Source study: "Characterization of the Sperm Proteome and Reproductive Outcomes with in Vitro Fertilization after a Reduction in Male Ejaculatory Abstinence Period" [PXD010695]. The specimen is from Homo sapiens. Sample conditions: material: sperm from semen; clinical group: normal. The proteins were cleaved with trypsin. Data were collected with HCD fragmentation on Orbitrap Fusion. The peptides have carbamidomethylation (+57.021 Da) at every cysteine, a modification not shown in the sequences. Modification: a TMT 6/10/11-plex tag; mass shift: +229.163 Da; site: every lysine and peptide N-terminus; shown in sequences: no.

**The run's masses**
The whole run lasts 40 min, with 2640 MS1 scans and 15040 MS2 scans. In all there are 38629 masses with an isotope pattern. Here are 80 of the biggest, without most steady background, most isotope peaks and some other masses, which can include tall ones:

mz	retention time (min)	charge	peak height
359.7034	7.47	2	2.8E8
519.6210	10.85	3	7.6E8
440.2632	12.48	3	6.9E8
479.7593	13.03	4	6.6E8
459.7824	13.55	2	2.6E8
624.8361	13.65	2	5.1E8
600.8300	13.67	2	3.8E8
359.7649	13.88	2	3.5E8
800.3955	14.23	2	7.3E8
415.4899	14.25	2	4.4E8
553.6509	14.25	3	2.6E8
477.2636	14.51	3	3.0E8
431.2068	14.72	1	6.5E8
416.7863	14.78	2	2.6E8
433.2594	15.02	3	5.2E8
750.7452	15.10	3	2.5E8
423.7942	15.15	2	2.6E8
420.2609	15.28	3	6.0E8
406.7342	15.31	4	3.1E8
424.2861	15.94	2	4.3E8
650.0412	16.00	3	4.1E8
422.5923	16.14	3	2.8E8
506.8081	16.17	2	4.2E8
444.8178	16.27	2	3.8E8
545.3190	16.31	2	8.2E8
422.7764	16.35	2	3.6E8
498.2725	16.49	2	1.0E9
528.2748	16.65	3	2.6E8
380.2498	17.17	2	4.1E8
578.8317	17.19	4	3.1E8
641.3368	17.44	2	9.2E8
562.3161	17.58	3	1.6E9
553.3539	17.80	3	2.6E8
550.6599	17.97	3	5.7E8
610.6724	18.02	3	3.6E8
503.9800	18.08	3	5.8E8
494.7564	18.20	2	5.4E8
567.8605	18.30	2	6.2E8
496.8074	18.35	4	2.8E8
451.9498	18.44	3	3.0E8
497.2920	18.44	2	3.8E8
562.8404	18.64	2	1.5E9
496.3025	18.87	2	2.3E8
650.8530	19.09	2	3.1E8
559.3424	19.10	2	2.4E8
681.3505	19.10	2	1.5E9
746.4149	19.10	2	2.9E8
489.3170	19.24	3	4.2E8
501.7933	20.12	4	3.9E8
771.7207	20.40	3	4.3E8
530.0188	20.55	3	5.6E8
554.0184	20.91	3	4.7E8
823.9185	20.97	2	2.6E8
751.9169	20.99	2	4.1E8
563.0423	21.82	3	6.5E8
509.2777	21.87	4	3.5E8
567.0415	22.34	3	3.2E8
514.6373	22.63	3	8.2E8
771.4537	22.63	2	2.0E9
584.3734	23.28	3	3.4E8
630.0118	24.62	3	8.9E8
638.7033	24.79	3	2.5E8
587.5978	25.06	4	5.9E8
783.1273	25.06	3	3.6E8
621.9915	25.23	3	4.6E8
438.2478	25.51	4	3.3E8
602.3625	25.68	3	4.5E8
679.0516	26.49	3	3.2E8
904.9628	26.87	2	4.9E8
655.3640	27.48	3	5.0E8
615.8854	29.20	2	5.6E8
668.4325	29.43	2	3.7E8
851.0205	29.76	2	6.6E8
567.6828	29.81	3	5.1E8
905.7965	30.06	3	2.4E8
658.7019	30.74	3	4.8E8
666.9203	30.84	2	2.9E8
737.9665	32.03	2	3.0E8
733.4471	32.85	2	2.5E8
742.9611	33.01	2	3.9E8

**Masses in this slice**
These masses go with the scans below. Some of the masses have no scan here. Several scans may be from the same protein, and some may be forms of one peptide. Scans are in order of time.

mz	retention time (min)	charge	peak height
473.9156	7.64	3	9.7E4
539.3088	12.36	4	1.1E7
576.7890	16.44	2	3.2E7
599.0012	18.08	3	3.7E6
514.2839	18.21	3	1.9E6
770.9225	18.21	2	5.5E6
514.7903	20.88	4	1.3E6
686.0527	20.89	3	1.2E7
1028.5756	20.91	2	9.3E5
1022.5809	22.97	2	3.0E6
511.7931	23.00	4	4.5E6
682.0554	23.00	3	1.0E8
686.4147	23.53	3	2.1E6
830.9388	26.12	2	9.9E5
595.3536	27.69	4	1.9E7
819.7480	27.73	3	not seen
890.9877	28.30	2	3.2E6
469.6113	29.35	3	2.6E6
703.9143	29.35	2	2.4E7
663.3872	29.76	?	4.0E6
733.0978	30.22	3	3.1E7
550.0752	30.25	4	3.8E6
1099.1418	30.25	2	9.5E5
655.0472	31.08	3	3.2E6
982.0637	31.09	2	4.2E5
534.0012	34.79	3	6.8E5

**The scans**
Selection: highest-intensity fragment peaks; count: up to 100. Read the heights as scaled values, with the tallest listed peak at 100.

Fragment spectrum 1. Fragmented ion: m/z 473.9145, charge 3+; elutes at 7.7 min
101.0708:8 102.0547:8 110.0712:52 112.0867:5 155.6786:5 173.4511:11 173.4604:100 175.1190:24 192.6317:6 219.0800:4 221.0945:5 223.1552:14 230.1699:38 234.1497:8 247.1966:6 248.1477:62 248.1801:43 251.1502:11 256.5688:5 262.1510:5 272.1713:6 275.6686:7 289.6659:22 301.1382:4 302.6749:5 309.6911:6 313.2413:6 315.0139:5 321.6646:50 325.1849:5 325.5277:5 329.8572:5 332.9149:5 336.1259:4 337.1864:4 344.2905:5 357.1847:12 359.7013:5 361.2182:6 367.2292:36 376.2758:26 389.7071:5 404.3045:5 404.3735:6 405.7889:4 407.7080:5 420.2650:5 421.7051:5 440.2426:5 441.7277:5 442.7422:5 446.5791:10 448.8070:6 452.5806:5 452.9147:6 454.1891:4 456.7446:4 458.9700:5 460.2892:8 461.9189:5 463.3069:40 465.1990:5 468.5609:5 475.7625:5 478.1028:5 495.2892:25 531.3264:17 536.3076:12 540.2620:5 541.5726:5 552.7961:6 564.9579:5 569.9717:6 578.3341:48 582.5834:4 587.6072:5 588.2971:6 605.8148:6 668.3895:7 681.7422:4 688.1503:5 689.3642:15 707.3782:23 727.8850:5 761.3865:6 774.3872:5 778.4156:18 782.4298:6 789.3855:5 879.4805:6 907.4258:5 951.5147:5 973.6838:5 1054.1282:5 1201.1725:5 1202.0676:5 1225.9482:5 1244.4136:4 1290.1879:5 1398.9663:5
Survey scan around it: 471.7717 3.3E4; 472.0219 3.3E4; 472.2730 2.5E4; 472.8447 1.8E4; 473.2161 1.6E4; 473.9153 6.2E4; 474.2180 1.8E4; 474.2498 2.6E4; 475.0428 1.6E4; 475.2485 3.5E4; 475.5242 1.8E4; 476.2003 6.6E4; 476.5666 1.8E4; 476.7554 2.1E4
Assignment: HQM[Oxidation]AEDSK
Confidence: 99%
Competing matches: none in contention
Protein: Formin-binding protein 1 (FNBP1, Q96RU3)
Identified fragments: 248.1477 -> b2++, 110.0712 -> immonium H, 321.6646 -> b3++, 578.3341 -> y3, 463.3069 -> y2, 230.1699 -> tag ion, 367.2292 -> b1, 376.2758 -> y1, 495.2892 -> b2, 707.3782 -> y4, 778.4156 -> y5, 689.3642 -> y4-H2O, 223.1552 -> y2-H2O++, 357.1847 -> b4++, 102.0547 -> immonium E, 101.0708 -> immonium Q, 761.3865 -> y5-NH3, 452.9147 -> p-CH4SO+++ iso1, 421.7051 -> b5++, 389.7071 -> y5++, 452.5806 -> p-CH4SO+++, 219.0800 -> int. M[Oxidation]A

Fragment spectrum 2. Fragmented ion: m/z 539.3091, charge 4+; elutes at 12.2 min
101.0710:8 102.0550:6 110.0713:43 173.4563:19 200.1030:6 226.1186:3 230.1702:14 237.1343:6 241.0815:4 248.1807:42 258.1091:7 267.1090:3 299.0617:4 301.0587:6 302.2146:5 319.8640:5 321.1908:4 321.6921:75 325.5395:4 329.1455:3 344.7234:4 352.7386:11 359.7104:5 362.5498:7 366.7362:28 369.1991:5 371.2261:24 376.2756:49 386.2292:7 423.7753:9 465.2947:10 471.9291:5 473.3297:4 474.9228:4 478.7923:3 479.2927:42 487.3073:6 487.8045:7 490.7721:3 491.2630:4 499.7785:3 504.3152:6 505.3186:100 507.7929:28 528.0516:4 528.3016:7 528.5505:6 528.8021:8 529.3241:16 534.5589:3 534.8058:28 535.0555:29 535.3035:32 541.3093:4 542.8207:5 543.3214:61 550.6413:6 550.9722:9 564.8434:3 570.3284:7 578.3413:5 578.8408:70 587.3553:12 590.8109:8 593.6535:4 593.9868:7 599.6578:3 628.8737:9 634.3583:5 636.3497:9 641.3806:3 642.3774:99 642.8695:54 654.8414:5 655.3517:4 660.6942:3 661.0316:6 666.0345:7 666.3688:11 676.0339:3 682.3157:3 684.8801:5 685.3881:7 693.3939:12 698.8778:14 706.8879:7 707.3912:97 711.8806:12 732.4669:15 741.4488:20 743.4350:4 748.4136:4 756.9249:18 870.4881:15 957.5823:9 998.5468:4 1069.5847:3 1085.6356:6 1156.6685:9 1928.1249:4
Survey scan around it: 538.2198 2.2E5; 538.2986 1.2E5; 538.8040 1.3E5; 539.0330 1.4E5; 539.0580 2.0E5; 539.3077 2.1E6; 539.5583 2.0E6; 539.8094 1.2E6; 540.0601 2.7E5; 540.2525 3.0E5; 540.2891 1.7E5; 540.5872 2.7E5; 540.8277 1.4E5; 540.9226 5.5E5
Assignment: no reliable match

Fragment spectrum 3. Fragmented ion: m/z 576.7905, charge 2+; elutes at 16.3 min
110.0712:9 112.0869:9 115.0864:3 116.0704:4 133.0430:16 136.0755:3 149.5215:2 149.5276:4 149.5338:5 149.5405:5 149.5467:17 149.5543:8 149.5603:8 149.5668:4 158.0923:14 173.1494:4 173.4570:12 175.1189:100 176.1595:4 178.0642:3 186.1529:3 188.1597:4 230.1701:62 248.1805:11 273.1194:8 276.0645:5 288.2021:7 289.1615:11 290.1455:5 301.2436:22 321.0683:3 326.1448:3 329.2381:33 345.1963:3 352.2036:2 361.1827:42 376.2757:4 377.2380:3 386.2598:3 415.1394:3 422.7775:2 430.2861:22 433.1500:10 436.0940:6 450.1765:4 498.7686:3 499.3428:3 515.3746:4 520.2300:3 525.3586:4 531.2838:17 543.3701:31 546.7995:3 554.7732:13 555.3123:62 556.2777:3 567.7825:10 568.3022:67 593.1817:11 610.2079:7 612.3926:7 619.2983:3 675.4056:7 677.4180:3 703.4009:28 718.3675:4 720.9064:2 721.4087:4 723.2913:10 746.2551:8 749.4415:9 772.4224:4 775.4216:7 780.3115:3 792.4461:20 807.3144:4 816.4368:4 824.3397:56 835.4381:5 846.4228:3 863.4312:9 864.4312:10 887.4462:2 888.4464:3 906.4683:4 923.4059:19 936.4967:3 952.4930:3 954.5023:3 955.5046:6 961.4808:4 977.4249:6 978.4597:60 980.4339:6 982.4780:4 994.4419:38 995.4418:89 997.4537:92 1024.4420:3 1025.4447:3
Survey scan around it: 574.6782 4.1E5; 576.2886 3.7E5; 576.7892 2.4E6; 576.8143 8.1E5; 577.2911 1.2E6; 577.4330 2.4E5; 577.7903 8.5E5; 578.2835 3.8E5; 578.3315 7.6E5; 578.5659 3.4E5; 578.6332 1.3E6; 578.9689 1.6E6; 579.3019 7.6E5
Assignment: VTLCCDR
Confidence: 99%
Competing matches: none in contention
Protein: Prostate and testis expressed protein 4 (PATE4, P0C8F1)
Identified fragments: 175.1189 -> y1, 230.1701 -> tag ion, 978.4597 -> b6, 824.3397 -> y6, 329.2381 -> b1, 543.3701 -> b3, 703.4009 -> b4, 430.2861 -> b2, 301.2436 -> a1, 133.0430 -> immonium C(cam), 158.0923 -> y1-NH3, 593.1817 -> y4-NH3, 433.1500 -> y3-NH3, 723.2913 -> y5, 864.4312 -> b5 iso1, 567.7825 -> p-H2O++, 863.4312 -> b5, 112.0869 -> immonium R-NH3, 273.1194 -> y2-NH3, 675.4056 -> a4, 610.2079 -> y4, 436.0940 -> int. CCD, 290.1455 -> y2, 835.4381 -> a5, 450.1765 -> y3, 515.3746 -> a3, 807.3144 -> y6-NH3, 525.3586 -> b3-H2O

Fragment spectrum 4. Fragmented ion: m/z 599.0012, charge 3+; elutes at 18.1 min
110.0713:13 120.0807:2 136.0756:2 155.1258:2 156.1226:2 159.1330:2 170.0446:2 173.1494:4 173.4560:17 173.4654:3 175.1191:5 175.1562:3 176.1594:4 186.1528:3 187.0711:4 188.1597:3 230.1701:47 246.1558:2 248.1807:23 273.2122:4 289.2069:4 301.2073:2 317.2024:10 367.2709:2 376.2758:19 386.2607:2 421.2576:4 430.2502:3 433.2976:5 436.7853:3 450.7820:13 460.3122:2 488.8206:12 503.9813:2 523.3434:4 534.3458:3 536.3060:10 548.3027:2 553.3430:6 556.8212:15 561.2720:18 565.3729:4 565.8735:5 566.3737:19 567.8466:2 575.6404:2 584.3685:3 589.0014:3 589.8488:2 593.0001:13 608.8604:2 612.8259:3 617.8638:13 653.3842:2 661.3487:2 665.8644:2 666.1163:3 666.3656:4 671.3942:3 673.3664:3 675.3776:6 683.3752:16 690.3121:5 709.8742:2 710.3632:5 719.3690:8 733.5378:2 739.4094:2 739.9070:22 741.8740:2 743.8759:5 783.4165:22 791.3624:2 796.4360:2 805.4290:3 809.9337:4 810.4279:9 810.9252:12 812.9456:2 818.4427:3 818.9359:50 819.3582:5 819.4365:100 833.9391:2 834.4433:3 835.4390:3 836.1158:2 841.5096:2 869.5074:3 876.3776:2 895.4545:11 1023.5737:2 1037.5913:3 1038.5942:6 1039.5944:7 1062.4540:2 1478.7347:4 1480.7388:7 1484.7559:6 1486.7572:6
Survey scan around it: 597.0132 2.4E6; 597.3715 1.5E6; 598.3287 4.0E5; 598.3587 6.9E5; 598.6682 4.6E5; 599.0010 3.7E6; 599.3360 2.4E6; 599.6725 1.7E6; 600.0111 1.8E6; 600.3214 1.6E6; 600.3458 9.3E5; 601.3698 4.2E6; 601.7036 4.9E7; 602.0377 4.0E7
Assignment: SEDEEGWKK
Confidence: 99%
Competing matches: none in contention
Protein: Gem-associated protein 2 (GEMIN2, O14893)
Identified fragments: 230.1701 -> tag ion, 376.2758 -> y1, 561.2720 -> b3, 617.8638 -> y6++, 593.0001 -> p-H2O+++, 488.8206 -> y4++, 317.2024 -> b1, 553.3430 -> y5++, 675.3776 -> y7++, 819.3582 -> b5, 710.3632 -> b8++, 690.3121 -> b4, 289.2069 -> a1, 666.3656 -> y7-H2O++, 876.3776 -> b6, 460.3122 -> y3++, 367.2709 -> y2++, 733.5378 -> y2, 791.3624 -> a5, 608.8604 -> y6-H2O++, 1062.4540 -> b7

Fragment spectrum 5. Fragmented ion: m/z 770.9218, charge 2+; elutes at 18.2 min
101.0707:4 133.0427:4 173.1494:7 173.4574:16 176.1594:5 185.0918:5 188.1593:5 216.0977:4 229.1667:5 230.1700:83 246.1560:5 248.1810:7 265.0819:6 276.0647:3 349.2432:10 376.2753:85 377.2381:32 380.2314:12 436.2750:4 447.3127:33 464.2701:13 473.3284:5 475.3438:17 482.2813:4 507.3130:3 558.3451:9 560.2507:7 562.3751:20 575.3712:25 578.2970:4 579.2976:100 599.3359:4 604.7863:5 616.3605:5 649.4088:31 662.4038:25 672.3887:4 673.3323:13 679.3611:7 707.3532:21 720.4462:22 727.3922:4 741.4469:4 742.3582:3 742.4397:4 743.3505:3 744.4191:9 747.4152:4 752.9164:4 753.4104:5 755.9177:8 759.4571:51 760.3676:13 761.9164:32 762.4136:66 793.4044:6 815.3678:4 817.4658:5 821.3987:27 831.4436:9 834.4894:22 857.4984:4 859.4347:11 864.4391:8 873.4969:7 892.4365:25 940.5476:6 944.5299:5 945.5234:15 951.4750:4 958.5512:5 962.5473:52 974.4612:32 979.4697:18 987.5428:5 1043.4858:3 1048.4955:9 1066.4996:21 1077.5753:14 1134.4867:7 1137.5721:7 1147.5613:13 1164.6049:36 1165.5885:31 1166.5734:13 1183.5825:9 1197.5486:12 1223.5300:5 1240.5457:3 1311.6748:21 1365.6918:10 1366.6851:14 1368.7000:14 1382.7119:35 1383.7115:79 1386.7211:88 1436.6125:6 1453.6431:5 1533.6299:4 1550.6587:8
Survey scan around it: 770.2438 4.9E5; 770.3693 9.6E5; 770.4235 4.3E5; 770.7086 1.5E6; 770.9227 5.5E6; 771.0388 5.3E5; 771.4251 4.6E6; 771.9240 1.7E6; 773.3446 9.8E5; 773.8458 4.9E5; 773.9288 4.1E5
Assignment: FSDQNASSVK
Confidence: 99%
Competing matches: none in contention
Protein: Dynein axonemal intermediate chain 3 (DNAI3, Q8IWG1)
Identified fragments: 579.2976 -> b3, 376.2753 -> y1, 230.1700 -> tag ion, 762.4136 -> p-NH3++, 962.5473 -> y7, 1164.6049 -> y9, 377.2381 -> b1, 761.9164 -> p-H2O++, 649.4088 -> y4, 821.3987 -> b5, 892.4365 -> b6, 834.4894 -> y6, 720.4462 -> y5, 707.3532 -> b4, 1066.4996 -> b8, 562.3751 -> y3, 979.4697 -> b7, 475.3438 -> y2, 945.5234 -> y7-NH3, 1077.5753 -> y8, 464.2701 -> b2, 1147.5613 -> b9-H2O, 349.2432 -> a1, 1048.4955 -> b8-H2O, 864.4391 -> a6, 679.3611 -> a4, 793.4044 -> a5, 944.5299 -> y7-H2O, 817.4658 -> y6-NH3, 436.2750 -> a2, 101.0707 -> immonium Q, 951.4750 -> a7

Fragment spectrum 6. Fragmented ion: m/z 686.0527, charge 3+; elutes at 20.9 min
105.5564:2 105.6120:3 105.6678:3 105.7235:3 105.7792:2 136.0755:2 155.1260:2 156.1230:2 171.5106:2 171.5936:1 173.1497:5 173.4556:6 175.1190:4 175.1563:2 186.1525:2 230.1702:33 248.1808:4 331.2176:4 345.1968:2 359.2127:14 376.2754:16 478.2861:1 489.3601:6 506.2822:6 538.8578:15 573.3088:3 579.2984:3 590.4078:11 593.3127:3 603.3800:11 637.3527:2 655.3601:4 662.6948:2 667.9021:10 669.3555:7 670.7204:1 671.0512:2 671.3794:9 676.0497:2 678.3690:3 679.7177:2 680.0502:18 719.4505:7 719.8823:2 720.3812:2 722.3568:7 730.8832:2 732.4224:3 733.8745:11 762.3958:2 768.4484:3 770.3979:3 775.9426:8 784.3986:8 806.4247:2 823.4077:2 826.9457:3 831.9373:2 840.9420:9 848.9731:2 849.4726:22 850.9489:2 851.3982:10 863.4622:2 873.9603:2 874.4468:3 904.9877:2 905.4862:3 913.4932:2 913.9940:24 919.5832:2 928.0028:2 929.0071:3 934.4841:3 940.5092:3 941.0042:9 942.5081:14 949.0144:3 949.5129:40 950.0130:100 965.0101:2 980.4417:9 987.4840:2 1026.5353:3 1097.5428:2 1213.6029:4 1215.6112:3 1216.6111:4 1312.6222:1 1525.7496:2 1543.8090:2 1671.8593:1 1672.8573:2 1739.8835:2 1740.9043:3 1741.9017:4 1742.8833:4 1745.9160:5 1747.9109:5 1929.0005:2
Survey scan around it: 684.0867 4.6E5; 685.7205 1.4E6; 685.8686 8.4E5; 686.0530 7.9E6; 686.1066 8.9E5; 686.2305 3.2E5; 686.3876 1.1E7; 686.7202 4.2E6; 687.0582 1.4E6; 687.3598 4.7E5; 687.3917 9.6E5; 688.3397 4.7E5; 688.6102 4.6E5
Assignment: EFSEEEKETLK
Confidence: 99%
Competing matches: none in contention
Protein: Dynein axonemal intermediate chain 3 (DNAI3, Q8IWG1)
Identified fragments: 230.1702 -> tag ion, 849.4726 -> y10++, 680.0502 -> p-H2O+++, 376.2754 -> y1, 538.8578 -> y5++, 359.2127 -> b1, 603.3800 -> y6++, 590.4078 -> y3, 733.8745 -> b8++, 667.9021 -> y7++, 851.3982 -> b5, 840.9420 -> b10++, 980.4417 -> b6, 775.9426 -> y9++, 784.3986 -> b9++, 719.4505 -> y4, 669.3555 -> b7++, 722.3568 -> b4, 489.3601 -> y2, 506.2822 -> b2, 331.2176 -> a1, 732.4224 -> y8++, 593.3127 -> b3, 823.4077 -> a5, 831.9373 -> b10-H2O++, 478.2861 -> a2

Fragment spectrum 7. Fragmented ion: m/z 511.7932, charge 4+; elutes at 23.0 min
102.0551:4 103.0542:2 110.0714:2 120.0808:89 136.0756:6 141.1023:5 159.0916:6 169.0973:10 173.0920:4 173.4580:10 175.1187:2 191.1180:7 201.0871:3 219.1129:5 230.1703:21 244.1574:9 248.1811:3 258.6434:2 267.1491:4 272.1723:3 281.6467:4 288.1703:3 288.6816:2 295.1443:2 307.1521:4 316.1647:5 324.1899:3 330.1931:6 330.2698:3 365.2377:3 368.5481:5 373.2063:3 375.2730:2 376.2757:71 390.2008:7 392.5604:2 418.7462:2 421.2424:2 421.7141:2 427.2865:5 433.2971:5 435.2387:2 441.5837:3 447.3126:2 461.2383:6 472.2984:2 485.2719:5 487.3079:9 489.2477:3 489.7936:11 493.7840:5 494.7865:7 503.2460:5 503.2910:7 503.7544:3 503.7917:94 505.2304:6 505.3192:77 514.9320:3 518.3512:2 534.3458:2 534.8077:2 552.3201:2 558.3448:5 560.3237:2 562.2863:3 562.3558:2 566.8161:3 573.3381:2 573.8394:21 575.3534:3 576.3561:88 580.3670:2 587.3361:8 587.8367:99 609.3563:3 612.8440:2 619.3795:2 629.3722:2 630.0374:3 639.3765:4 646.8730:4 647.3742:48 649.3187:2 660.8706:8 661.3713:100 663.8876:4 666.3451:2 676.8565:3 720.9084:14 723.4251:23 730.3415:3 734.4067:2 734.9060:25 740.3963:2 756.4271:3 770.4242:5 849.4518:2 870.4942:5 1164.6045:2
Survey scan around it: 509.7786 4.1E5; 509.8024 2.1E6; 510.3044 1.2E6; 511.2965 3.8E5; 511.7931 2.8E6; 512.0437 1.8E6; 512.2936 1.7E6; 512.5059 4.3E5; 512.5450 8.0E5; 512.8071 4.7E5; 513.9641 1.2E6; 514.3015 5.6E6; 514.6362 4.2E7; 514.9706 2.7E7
Assignment: CATSKPAFFAEK
Confidence: 99%
Competing matches: none in contention
Protein: Annexin A1 (ANXA1, P04083)
Identified fragments: 661.3713 -> b8++, 587.8367 -> b7++, 503.7917 -> b5++, 120.0808 -> immonium F, 576.3561 -> y3, 505.3192 -> y2, 376.2757 -> y1, 734.9060 -> b9++, 723.4251 -> y4, 230.1703 -> tag ion, 169.0973 -> int. PA, 487.3079 -> y2-H2O, 244.1574 -> y2-H2O++, 191.1180 -> int. AF-CO, 494.7865 -> b5-H2O++, 390.2008 -> b1, 461.2383 -> b2, 141.1023 -> int. PA-CO, 770.4242 -> b10++, 870.4942 -> y5, 558.3448 -> y3-H2O, 219.1129 -> int. AF, 316.1647 -> int. PAF, 267.1491 -> int. FF-CO, 173.0920 -> int. AT, 102.0551 -> immonium E, 201.0871 -> int. AE, 562.2863 -> b3, 552.3201 -> b6++, 649.3187 -> b4, 288.6816 -> y3++, 295.1443 -> int. FF

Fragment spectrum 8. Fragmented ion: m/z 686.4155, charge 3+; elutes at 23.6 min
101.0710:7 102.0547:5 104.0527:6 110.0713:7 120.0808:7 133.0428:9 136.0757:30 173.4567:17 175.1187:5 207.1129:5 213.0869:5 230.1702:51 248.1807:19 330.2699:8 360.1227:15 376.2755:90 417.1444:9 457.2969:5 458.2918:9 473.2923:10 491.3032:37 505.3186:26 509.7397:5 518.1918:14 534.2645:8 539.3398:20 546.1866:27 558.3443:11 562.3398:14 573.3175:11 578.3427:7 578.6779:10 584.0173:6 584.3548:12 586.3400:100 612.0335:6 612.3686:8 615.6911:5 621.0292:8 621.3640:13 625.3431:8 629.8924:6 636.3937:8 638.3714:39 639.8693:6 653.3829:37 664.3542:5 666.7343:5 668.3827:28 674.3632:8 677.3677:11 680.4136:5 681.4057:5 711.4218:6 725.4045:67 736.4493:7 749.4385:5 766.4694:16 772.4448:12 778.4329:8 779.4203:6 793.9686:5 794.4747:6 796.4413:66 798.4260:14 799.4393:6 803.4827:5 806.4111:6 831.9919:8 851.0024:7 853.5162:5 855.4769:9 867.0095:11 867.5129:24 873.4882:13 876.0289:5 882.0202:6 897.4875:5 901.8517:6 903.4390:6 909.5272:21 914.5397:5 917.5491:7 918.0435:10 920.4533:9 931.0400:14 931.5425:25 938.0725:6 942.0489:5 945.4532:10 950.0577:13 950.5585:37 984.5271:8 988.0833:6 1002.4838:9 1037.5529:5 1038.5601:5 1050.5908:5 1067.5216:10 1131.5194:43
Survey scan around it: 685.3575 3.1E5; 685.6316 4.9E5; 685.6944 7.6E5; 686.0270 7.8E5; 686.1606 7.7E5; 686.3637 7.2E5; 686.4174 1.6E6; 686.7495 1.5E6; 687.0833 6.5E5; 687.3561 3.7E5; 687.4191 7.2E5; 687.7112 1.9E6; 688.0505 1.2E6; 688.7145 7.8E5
Assignment: QLDTTLKYPYK
Confidence: 95%
Competing matches: none in contention
Protein: Guanine nucleotide exchange factor VAV2 (VAV2, P52735)
Identified fragments: 586.3400 -> b3, 376.2755 -> y1, 230.1702 -> tag ion, 491.3032 -> y8+++, 136.0757 -> immonium Y, 539.3398 -> y2, 558.3443 -> a3, 636.3937 -> y3, 101.0710 -> immonium Q, 736.4493 -> y8++, 794.4747 -> y9++ iso1, 629.8924 -> b7++, 711.4218 -> b8++, 680.4136 -> p-H2O+++, 793.9686 -> y9++

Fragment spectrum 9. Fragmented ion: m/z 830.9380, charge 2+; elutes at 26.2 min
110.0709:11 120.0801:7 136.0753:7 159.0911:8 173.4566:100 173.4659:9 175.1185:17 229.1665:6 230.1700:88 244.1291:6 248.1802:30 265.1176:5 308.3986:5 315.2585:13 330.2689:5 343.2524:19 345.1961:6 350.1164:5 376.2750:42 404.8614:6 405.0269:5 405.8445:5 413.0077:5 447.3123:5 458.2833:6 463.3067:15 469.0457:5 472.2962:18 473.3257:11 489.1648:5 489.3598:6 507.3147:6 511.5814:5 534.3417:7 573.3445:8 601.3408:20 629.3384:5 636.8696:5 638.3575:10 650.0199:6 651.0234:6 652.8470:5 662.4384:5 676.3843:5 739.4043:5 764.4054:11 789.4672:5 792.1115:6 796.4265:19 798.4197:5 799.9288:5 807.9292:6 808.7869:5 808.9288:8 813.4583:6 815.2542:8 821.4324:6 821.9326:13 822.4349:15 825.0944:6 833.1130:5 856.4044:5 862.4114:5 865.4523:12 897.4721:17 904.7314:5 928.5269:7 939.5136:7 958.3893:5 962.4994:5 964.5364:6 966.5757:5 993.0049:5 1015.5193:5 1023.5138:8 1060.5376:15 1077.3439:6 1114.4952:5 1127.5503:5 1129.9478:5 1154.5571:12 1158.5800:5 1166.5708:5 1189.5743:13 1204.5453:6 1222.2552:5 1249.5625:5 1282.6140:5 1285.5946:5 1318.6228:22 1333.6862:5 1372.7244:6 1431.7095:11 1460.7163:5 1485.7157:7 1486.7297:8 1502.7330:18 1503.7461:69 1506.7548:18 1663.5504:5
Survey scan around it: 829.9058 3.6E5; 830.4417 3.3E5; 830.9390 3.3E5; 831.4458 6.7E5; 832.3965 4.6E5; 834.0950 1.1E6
Assignment: LEEYTGTMMK
Confidence: 99%
Competing matches: none in contention
Protein: Secretagogin (SCGN, O76038)
Identified fragments: 230.1700 -> tag ion, 376.2750 -> y1, 1318.6228 -> y9, 601.3408 -> b3, 796.4265 -> y5, 343.2524 -> b1, 472.2962 -> b2, 897.4721 -> y6, 1060.5376 -> y7, 822.4349 -> p-NH3++, 1189.5743 -> y8, 821.9326 -> p-H2O++, 315.2585 -> a1, 1154.5571 -> b8, 865.4523 -> b5, 764.4054 -> b4, 638.3575 -> y3, 573.3445 -> a3, 1023.5138 -> b7, 136.0753 -> immonium Y, 507.3147 -> y2, 739.4043 -> y4, 1285.5946 -> b9

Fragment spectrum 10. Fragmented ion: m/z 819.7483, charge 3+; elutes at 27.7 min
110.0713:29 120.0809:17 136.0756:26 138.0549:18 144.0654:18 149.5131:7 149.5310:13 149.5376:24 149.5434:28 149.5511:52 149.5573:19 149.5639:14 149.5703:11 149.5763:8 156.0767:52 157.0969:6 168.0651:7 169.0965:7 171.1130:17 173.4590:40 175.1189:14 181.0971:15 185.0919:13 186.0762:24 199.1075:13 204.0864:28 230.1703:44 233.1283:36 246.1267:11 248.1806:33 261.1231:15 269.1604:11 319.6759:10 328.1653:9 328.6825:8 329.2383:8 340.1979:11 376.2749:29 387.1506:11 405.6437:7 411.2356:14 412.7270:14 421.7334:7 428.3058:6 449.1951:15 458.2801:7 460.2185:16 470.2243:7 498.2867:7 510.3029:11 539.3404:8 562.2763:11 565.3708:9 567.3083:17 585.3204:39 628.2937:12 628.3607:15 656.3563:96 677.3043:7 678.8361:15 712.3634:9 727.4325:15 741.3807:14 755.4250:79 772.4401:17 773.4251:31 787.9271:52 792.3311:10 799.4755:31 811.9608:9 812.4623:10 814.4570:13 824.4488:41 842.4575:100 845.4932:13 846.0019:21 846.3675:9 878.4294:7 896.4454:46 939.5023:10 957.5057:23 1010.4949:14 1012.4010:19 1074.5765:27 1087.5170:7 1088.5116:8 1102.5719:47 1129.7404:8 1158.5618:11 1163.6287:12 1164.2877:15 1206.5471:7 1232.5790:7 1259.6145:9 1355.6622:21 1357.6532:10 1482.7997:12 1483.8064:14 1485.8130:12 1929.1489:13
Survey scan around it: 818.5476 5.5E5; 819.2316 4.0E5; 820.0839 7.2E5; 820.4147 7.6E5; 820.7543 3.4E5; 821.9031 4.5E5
Assignment: GGPGSAVSPYPTFNPSSDVAALH
Confidence: 99%
Competing matches: none in contention
Protein: Annexin A1 (ANXA1, P04083)
Identified fragments: 842.4575 -> b8, 656.3563 -> b6, 755.4250 -> b7, 156.0767 -> y1, 1102.5719 -> b10, 896.4454 -> y9, 230.1703 -> tag ion, 824.4488 -> b8-H2O, 585.3204 -> b5, 110.0713 -> immonium H, 1074.5765 -> a10, 136.0756 -> immonium Y, 1355.6622 -> y13, 567.3083 -> b5-H2O, 120.0809 -> immonium F, 460.2185 -> int. PTFN, 727.4325 -> a7, 628.3607 -> a6, 1010.4949 -> y10, 411.2356 -> y4, 814.4570 -> a8, 510.3029 -> y5, 387.1506 -> int. PSSD, 340.1979 -> y3, 269.1604 -> y2, 939.5023 -> b9, 712.3634 -> y7, 878.4294 -> y9-H2O, 498.2867 -> b4

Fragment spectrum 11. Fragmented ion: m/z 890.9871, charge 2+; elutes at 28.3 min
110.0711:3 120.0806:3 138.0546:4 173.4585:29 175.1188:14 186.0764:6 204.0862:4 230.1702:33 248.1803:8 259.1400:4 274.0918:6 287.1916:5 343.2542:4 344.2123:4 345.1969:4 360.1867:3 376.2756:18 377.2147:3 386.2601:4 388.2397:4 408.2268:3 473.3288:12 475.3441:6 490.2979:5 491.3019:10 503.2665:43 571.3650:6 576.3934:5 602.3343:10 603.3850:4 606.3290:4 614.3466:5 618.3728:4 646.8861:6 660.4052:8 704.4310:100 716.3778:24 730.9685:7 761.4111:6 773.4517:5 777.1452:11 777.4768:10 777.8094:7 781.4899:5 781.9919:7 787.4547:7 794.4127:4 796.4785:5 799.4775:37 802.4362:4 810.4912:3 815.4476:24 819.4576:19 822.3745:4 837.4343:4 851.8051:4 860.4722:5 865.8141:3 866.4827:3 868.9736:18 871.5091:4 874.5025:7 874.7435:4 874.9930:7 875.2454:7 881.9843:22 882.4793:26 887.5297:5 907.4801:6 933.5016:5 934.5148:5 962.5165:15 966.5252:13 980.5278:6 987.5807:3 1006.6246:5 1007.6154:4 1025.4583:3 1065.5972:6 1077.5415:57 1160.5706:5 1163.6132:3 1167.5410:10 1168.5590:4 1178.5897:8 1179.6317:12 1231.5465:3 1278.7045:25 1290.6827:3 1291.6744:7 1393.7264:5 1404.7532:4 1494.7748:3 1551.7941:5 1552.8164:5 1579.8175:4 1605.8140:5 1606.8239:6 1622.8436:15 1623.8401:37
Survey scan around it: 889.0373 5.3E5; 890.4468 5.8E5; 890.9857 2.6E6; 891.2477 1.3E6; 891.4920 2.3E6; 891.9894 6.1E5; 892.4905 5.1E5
Assignment: GTDVNVFN[Deamidated]TILTTR
Confidence: 99%
Competing matches: none in contention
Protein: Annexin A1 (ANXA1, P04083)
Identified fragments: 704.4310 -> y6, 1077.5415 -> b8, 503.2665 -> b3, 230.1702 -> tag ion, 882.4793 -> p-NH3++, 1278.7045 -> y11, 716.3778 -> b5, 815.4476 -> b6, 881.9843 -> p-H2O++, 819.4576 -> y7, 962.5165 -> b7, 175.1188 -> y1, 966.5252 -> y8, 1179.6317 -> y10, 602.3343 -> b4, 1178.5897 -> b9, 787.4547 -> a6, 1291.6744 -> b10, 1065.5972 -> y9, 287.1916 -> b1, 1160.5706 -> b9-H2O, 1393.7264 -> y12, 934.5148 -> a7, 490.2979 -> y4, 388.2397 -> b2, 259.1400 -> y2-NH3, 1404.7532 -> b11, 802.4362 -> y7-NH3, 603.3850 -> y5, 360.1867 -> y3-NH3, 1494.7748 -> y13, 120.0806 -> immonium F, 377.2147 -> y3

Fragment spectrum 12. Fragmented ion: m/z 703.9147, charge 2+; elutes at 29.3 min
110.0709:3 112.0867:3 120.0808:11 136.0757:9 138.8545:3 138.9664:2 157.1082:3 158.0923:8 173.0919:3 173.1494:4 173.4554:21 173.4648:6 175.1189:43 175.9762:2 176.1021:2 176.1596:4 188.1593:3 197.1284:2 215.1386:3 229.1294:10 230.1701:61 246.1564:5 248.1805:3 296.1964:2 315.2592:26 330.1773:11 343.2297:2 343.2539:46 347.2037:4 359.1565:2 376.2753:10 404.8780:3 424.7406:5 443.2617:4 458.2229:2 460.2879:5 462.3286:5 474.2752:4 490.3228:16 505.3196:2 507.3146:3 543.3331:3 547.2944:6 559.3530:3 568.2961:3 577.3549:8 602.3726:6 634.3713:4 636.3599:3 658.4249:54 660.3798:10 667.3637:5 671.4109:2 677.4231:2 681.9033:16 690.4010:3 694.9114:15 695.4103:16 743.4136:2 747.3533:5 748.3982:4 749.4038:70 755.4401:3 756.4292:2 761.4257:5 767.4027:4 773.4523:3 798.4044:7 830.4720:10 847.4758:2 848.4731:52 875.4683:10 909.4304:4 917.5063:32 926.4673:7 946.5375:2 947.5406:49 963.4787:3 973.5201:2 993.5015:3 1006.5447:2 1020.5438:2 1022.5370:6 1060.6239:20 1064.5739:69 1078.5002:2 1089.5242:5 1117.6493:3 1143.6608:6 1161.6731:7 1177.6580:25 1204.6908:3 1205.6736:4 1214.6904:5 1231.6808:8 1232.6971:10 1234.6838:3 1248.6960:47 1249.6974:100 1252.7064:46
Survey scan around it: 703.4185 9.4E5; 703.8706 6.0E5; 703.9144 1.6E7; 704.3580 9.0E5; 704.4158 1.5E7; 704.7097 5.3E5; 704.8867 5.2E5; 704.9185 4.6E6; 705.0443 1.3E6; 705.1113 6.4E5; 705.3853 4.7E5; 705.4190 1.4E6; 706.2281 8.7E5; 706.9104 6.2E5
Assignment: LFSGDVVLTAR
Confidence: 99%
Competing matches: none in contention
Protein: Carbonyl reductase [NADPH] 1 (CBR1, P16152)
Identified fragments: 749.4038 -> b5, 1064.5739 -> y10, 230.1701 -> tag ion, 658.4249 -> y6, 848.4731 -> b6, 947.5406 -> b7, 343.2539 -> b1, 175.1189 -> y1, 917.5063 -> y9, 315.2592 -> a1, 1060.6239 -> b8, 695.4103 -> p-H2O++ iso1, 490.3228 -> b2, 694.9114 -> p-H2O++, 330.1773 -> y3-NH3, 120.0808 -> immonium F, 830.4720 -> y8, 229.1294 -> y2-NH3, 577.3549 -> b3, 158.0923 -> y1-NH3, 1161.6731 -> b9, 1143.6608 -> b9-H2O, 1214.6904 -> b10-H2O, 246.1564 -> y2, 460.2879 -> y4, 462.3286 -> a2, 443.2617 -> y4-NH3, 634.3713 -> b4, 347.2037 -> y3, 112.0867 -> immonium R-NH3, 173.0919 -> int. TA, 559.3530 -> y5, 215.1386 -> int. LT, 755.4401 -> y7-H2O, 773.4523 -> y7, 157.1082 -> y1-H2O, 197.1284 -> int. LT-H2O, 359.1565 -> int. SGDV, 756.4292 -> y7-NH3

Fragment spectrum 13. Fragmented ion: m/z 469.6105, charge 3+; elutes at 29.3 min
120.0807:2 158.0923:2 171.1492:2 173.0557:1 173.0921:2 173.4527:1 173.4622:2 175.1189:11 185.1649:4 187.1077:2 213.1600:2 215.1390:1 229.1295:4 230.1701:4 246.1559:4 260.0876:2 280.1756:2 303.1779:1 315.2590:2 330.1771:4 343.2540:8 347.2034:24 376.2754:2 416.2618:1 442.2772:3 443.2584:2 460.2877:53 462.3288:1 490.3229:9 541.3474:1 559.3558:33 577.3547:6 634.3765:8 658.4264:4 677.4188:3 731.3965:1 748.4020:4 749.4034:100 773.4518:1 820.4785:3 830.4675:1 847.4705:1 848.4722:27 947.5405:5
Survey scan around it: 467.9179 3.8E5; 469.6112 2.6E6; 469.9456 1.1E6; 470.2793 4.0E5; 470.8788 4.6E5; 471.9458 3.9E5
The same neutral mass as scan 12, in a different charge state and at about the same time. The peaks in common include scan 12's y1, y2, y3, y4, y5, y6, y7 and y8.
Assignment: LFSGDVVLTAR
Confidence: 99%
Competing matches: none in contention
Protein: Carbonyl reductase [NADPH] 1 (CBR1, P16152)
Identified fragments: 749.4034 -> b5, 460.2877 -> y4, 559.3558 -> y5, 848.4722 -> b6, 347.2034 -> y3, 175.1189 -> y1, 490.3229 -> b2, 634.3765 -> b4, 343.2540 -> b1, 577.3547 -> b3, 947.5405 -> b7, 246.1559 -> y2, 230.1701 -> tag ion, 229.1295 -> y2-NH3, 658.4264 -> y6, 185.1649 -> int. VL-CO, 330.1771 -> y3-NH3, 820.4785 -> a6, 442.2772 -> y4-H2O, 315.2590 -> a1, 158.0923 -> y1-NH3, 443.2584 -> y4-NH3, 120.0807 -> immonium F, 173.0921 -> int. TA, 213.1600 -> int. VL, 260.0876 -> int. SGD, 830.4675 -> y8, 462.3288 -> a2, 173.0557 -> int. GD, 731.3965 -> b5-H2O, 773.4518 -> y7, 215.1390 -> int. LT, 541.3474 -> y5-H2O

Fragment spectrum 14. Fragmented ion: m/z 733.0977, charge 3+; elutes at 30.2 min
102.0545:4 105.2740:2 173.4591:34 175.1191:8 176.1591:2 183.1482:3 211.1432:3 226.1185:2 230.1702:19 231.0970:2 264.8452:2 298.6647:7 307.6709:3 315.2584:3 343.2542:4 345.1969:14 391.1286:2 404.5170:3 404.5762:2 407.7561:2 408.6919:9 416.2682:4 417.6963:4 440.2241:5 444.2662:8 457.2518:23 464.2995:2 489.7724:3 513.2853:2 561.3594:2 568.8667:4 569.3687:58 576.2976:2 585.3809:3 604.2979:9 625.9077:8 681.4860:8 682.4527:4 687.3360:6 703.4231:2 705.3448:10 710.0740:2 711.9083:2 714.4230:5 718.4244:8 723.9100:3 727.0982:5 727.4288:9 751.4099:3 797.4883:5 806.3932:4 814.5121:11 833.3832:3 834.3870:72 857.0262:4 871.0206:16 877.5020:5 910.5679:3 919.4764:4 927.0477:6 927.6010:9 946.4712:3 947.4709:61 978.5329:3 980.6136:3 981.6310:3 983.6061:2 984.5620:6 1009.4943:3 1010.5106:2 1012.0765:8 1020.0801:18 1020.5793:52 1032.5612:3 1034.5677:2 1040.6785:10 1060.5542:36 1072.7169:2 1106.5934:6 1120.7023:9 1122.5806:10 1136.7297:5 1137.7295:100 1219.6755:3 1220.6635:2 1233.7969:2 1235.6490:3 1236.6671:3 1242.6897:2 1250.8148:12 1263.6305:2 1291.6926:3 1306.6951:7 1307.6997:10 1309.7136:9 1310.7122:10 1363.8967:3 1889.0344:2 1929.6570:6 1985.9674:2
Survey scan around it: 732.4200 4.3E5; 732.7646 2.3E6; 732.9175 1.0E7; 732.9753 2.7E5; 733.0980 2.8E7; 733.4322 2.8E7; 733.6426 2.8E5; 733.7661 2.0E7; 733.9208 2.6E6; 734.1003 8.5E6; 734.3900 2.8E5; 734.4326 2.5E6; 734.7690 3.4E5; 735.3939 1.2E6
Assignment: DVCTELLPLIKPQGR
Confidence: 99%
Competing matches: none in contention
Protein: Carbonyl reductase [NADPH] 1 (CBR1, P16152)
Identified fragments: 1137.7295 -> y8, 834.3870 -> b5, 947.4709 -> b6, 569.3687 -> y8++, 1060.5542 -> b7, 457.2518 -> y4, 230.1702 -> tag ion, 871.0206 -> b11++, 345.1969 -> b1, 1250.8148 -> y9, 814.5121 -> y5, 705.3448 -> b4, 1040.6785 -> y7, 1120.7023 -> y8-NH3, 727.4288 -> p-NH3+++, 604.2979 -> b3, 927.6010 -> y6, 175.1191 -> y1, 625.9077 -> y9++, 681.4860 -> int. PLIK, 444.2662 -> b2, 687.3360 -> b4-H2O, 927.0477 -> y14++, 727.0982 -> p-H2O+++, 440.2241 -> y4-NH3, 682.4527 -> y10++, 919.4764 -> a6, 102.0545 -> immonium E, 416.2682 -> a2, 806.3932 -> a5, 1363.8967 -> y10, 1032.5612 -> a7, 183.1482 -> int. LP-CO, 211.1432 -> int. LP, 910.5679 -> y6-NH3, 391.1286 -> int. CTE, 231.0970 -> int. TE, 1233.7969 -> y9-NH3, 226.1185 -> int. PQ, 464.2995 -> y6++, 407.7561 -> y5++, 576.2976 -> a3
Probable second peptide in the scan: LLEEYTQLAR, 2+, precursor 732.92. Ions: 585.3809 -> b3, 714.4230 -> b4, 751.4099 -> y6, 978.5329 -> b6, 1009.4943 -> y8, 1106.5934 -> b7, 1122.5806 -> y9, 1219.6755 -> b8

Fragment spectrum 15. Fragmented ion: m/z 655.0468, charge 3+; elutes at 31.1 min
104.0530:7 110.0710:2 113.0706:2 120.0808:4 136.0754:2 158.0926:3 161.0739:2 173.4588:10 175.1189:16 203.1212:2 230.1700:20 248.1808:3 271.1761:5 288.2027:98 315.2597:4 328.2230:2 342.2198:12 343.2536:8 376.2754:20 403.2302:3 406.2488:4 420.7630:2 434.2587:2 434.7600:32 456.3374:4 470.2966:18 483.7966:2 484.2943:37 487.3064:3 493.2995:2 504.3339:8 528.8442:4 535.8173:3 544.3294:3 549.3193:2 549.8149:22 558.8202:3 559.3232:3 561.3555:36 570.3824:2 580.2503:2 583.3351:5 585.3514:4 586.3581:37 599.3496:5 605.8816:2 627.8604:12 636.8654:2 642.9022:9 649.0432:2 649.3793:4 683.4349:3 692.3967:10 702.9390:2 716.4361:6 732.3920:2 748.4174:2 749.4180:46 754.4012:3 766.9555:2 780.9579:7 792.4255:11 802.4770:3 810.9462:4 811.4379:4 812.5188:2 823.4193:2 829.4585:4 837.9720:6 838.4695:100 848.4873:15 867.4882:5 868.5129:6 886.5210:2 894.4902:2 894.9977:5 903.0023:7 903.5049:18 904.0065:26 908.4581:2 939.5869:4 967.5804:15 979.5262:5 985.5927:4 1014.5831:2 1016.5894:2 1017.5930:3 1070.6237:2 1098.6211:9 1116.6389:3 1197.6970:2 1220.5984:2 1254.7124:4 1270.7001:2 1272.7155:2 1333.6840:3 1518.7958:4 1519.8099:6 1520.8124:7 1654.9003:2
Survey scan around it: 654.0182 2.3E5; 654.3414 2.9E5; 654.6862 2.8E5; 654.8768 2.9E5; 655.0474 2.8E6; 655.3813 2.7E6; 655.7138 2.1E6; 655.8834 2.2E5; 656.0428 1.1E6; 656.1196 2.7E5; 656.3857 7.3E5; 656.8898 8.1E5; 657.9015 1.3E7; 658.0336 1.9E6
Assignment: LINKEDIFEDLR
Confidence: 99%
Competing matches: none in contention
Protein: Dynein axonemal intermediate chain 3 (DNAI3, Q8IWG1)
Identified fragments: 838.4695 -> b10++, 288.2027 -> y2, 586.3581 -> b6++, 230.1700 -> tag ion, 175.1189 -> y1, 792.4255 -> y6, 642.9022 -> b7++, 343.2536 -> b1, 780.9579 -> b9++, 716.4361 -> b8++, 271.1761 -> y2-NH3, 829.4585 -> b10-H2O++, 649.3793 -> p-H2O+++ iso1, 810.9462 -> y11++, 456.3374 -> b2, 120.0808 -> immonium F, 528.8442 -> b5++, 315.2597 -> a1, 754.4012 -> y10++, 403.2302 -> y3, 158.0926 -> y1-NH3, 570.3824 -> b3, 649.0432 -> p-H2O+++

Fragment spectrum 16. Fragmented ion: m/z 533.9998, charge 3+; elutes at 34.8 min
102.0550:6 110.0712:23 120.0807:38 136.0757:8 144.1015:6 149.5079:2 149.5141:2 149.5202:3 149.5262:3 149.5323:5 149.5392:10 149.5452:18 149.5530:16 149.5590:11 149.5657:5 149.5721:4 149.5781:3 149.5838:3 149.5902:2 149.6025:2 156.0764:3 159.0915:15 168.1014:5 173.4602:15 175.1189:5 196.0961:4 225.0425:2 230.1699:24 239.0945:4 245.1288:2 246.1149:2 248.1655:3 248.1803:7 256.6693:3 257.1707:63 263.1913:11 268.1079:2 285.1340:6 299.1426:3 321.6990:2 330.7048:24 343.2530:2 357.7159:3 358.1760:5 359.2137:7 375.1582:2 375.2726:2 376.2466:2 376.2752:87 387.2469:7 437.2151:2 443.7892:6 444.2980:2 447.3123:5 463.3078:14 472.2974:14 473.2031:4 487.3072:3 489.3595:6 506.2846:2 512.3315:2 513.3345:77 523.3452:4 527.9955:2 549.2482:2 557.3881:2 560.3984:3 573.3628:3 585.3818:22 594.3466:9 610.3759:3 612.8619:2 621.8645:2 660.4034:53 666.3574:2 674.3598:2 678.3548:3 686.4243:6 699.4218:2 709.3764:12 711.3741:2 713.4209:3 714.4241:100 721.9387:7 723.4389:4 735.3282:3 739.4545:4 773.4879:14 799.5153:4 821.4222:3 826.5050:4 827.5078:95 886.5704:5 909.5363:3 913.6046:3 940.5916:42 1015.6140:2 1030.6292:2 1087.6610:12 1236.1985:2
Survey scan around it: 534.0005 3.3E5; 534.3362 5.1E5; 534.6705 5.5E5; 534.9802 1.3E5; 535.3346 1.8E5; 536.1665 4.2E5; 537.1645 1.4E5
Assignment: EIIELLFHK
Confidence: 99%
Competing matches: none in contention
Protein: Guanine nucleotide exchange factor VAV2 (VAV2, P52735)
Identified fragments: 714.4241 -> b4, 827.5078 -> b5, 376.2752 -> y1, 513.3345 -> y2, 257.1707 -> y2++, 660.4034 -> y3, 940.5916 -> b6, 120.0807 -> immonium F, 230.1699 -> tag ion, 330.7048 -> y3++, 110.0712 -> immonium H, 585.3818 -> b3, 472.2974 -> b2, 773.4879 -> y4, 1087.6610 -> b7, 359.2137 -> b1, 387.2469 -> y4++, 285.1340 -> int. FH, 102.0550 -> immonium E, 443.7892 -> y5++, 686.4243 -> a4, 886.5704 -> y5, 799.5153 -> a5, 444.2980 -> a2, 1015.6140 -> y6, 527.9955 -> p-H2O+++, 557.3881 -> a3, 612.8619 -> b8++

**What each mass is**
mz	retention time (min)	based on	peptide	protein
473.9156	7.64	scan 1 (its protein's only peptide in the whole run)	HQM[Oxidation]AEDSK	FNBP1 (rests on one peptide)
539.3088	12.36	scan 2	unknown	-
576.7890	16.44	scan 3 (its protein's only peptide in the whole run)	VTLCCDR	PATE4 (rests on one peptide)
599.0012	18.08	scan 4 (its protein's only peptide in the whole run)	SEDEEGWKK	GEMIN2 (rests on one peptide)
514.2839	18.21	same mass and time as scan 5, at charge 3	FSDQNASSVK	DNAI3
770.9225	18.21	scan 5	FSDQNASSVK	DNAI3
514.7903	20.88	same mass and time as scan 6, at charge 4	EFSEEEKETLK	DNAI3
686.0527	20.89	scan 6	EFSEEEKETLK	DNAI3
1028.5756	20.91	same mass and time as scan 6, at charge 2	EFSEEEKETLK	DNAI3
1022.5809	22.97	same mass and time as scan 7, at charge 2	CATSKPAFFAEK	ANXA1
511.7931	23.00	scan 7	CATSKPAFFAEK	ANXA1
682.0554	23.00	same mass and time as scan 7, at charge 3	CATSKPAFFAEK	ANXA1
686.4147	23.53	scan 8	QLDTTLKYPYK	VAV2
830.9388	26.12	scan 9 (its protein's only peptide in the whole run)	LEEYTGTMMK	SCGN (rests on one peptide)
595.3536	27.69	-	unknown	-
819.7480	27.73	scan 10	GGPGSAVSPYPTFNPSSDVAALH	ANXA1
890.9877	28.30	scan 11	GTDVNVFN[Deamidated]TILTTR	ANXA1
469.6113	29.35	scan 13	LFSGDVVLTAR	CBR1
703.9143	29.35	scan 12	LFSGDVVLTAR	CBR1
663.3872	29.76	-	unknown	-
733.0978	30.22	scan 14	DVCTELLPLIKPQGR	CBR1
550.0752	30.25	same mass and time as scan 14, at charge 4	DVCTELLPLIKPQGR	CBR1
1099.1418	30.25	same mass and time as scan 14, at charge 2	DVCTELLPLIKPQGR	CBR1
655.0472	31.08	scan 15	LINKEDIFEDLR	DNAI3
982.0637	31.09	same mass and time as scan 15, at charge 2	LINKEDIFEDLR	DNAI3
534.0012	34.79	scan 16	EIIELLFHK	VAV2

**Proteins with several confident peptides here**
- Scans 5, 6 and 15: 3 peptides of Dynein axonemal intermediate chain 3 (DNAI3, Q8IWG1). These scans cover residues 68-79, 198-207 and 261-271 of its 891 residues.
- Scans 7, 10 and 11: 3 peptides of Annexin A1 (ANXA1, P04083). These scans cover residues 30-52, 215-228 and 270-281 of its 346 residues.
- Scans 8 and 16: 2 peptides of Guanine nucleotide exchange factor VAV2 (VAV2, P52735). These scans cover residues 448-456 and 758-768 of its 878 residues.
- Scans 12, 13 and 14: 2 peptides of Carbonyl reductase [NADPH] 1 (CBR1, P16152). These scans cover residues 28-38 and 120-134 of its 277 residues.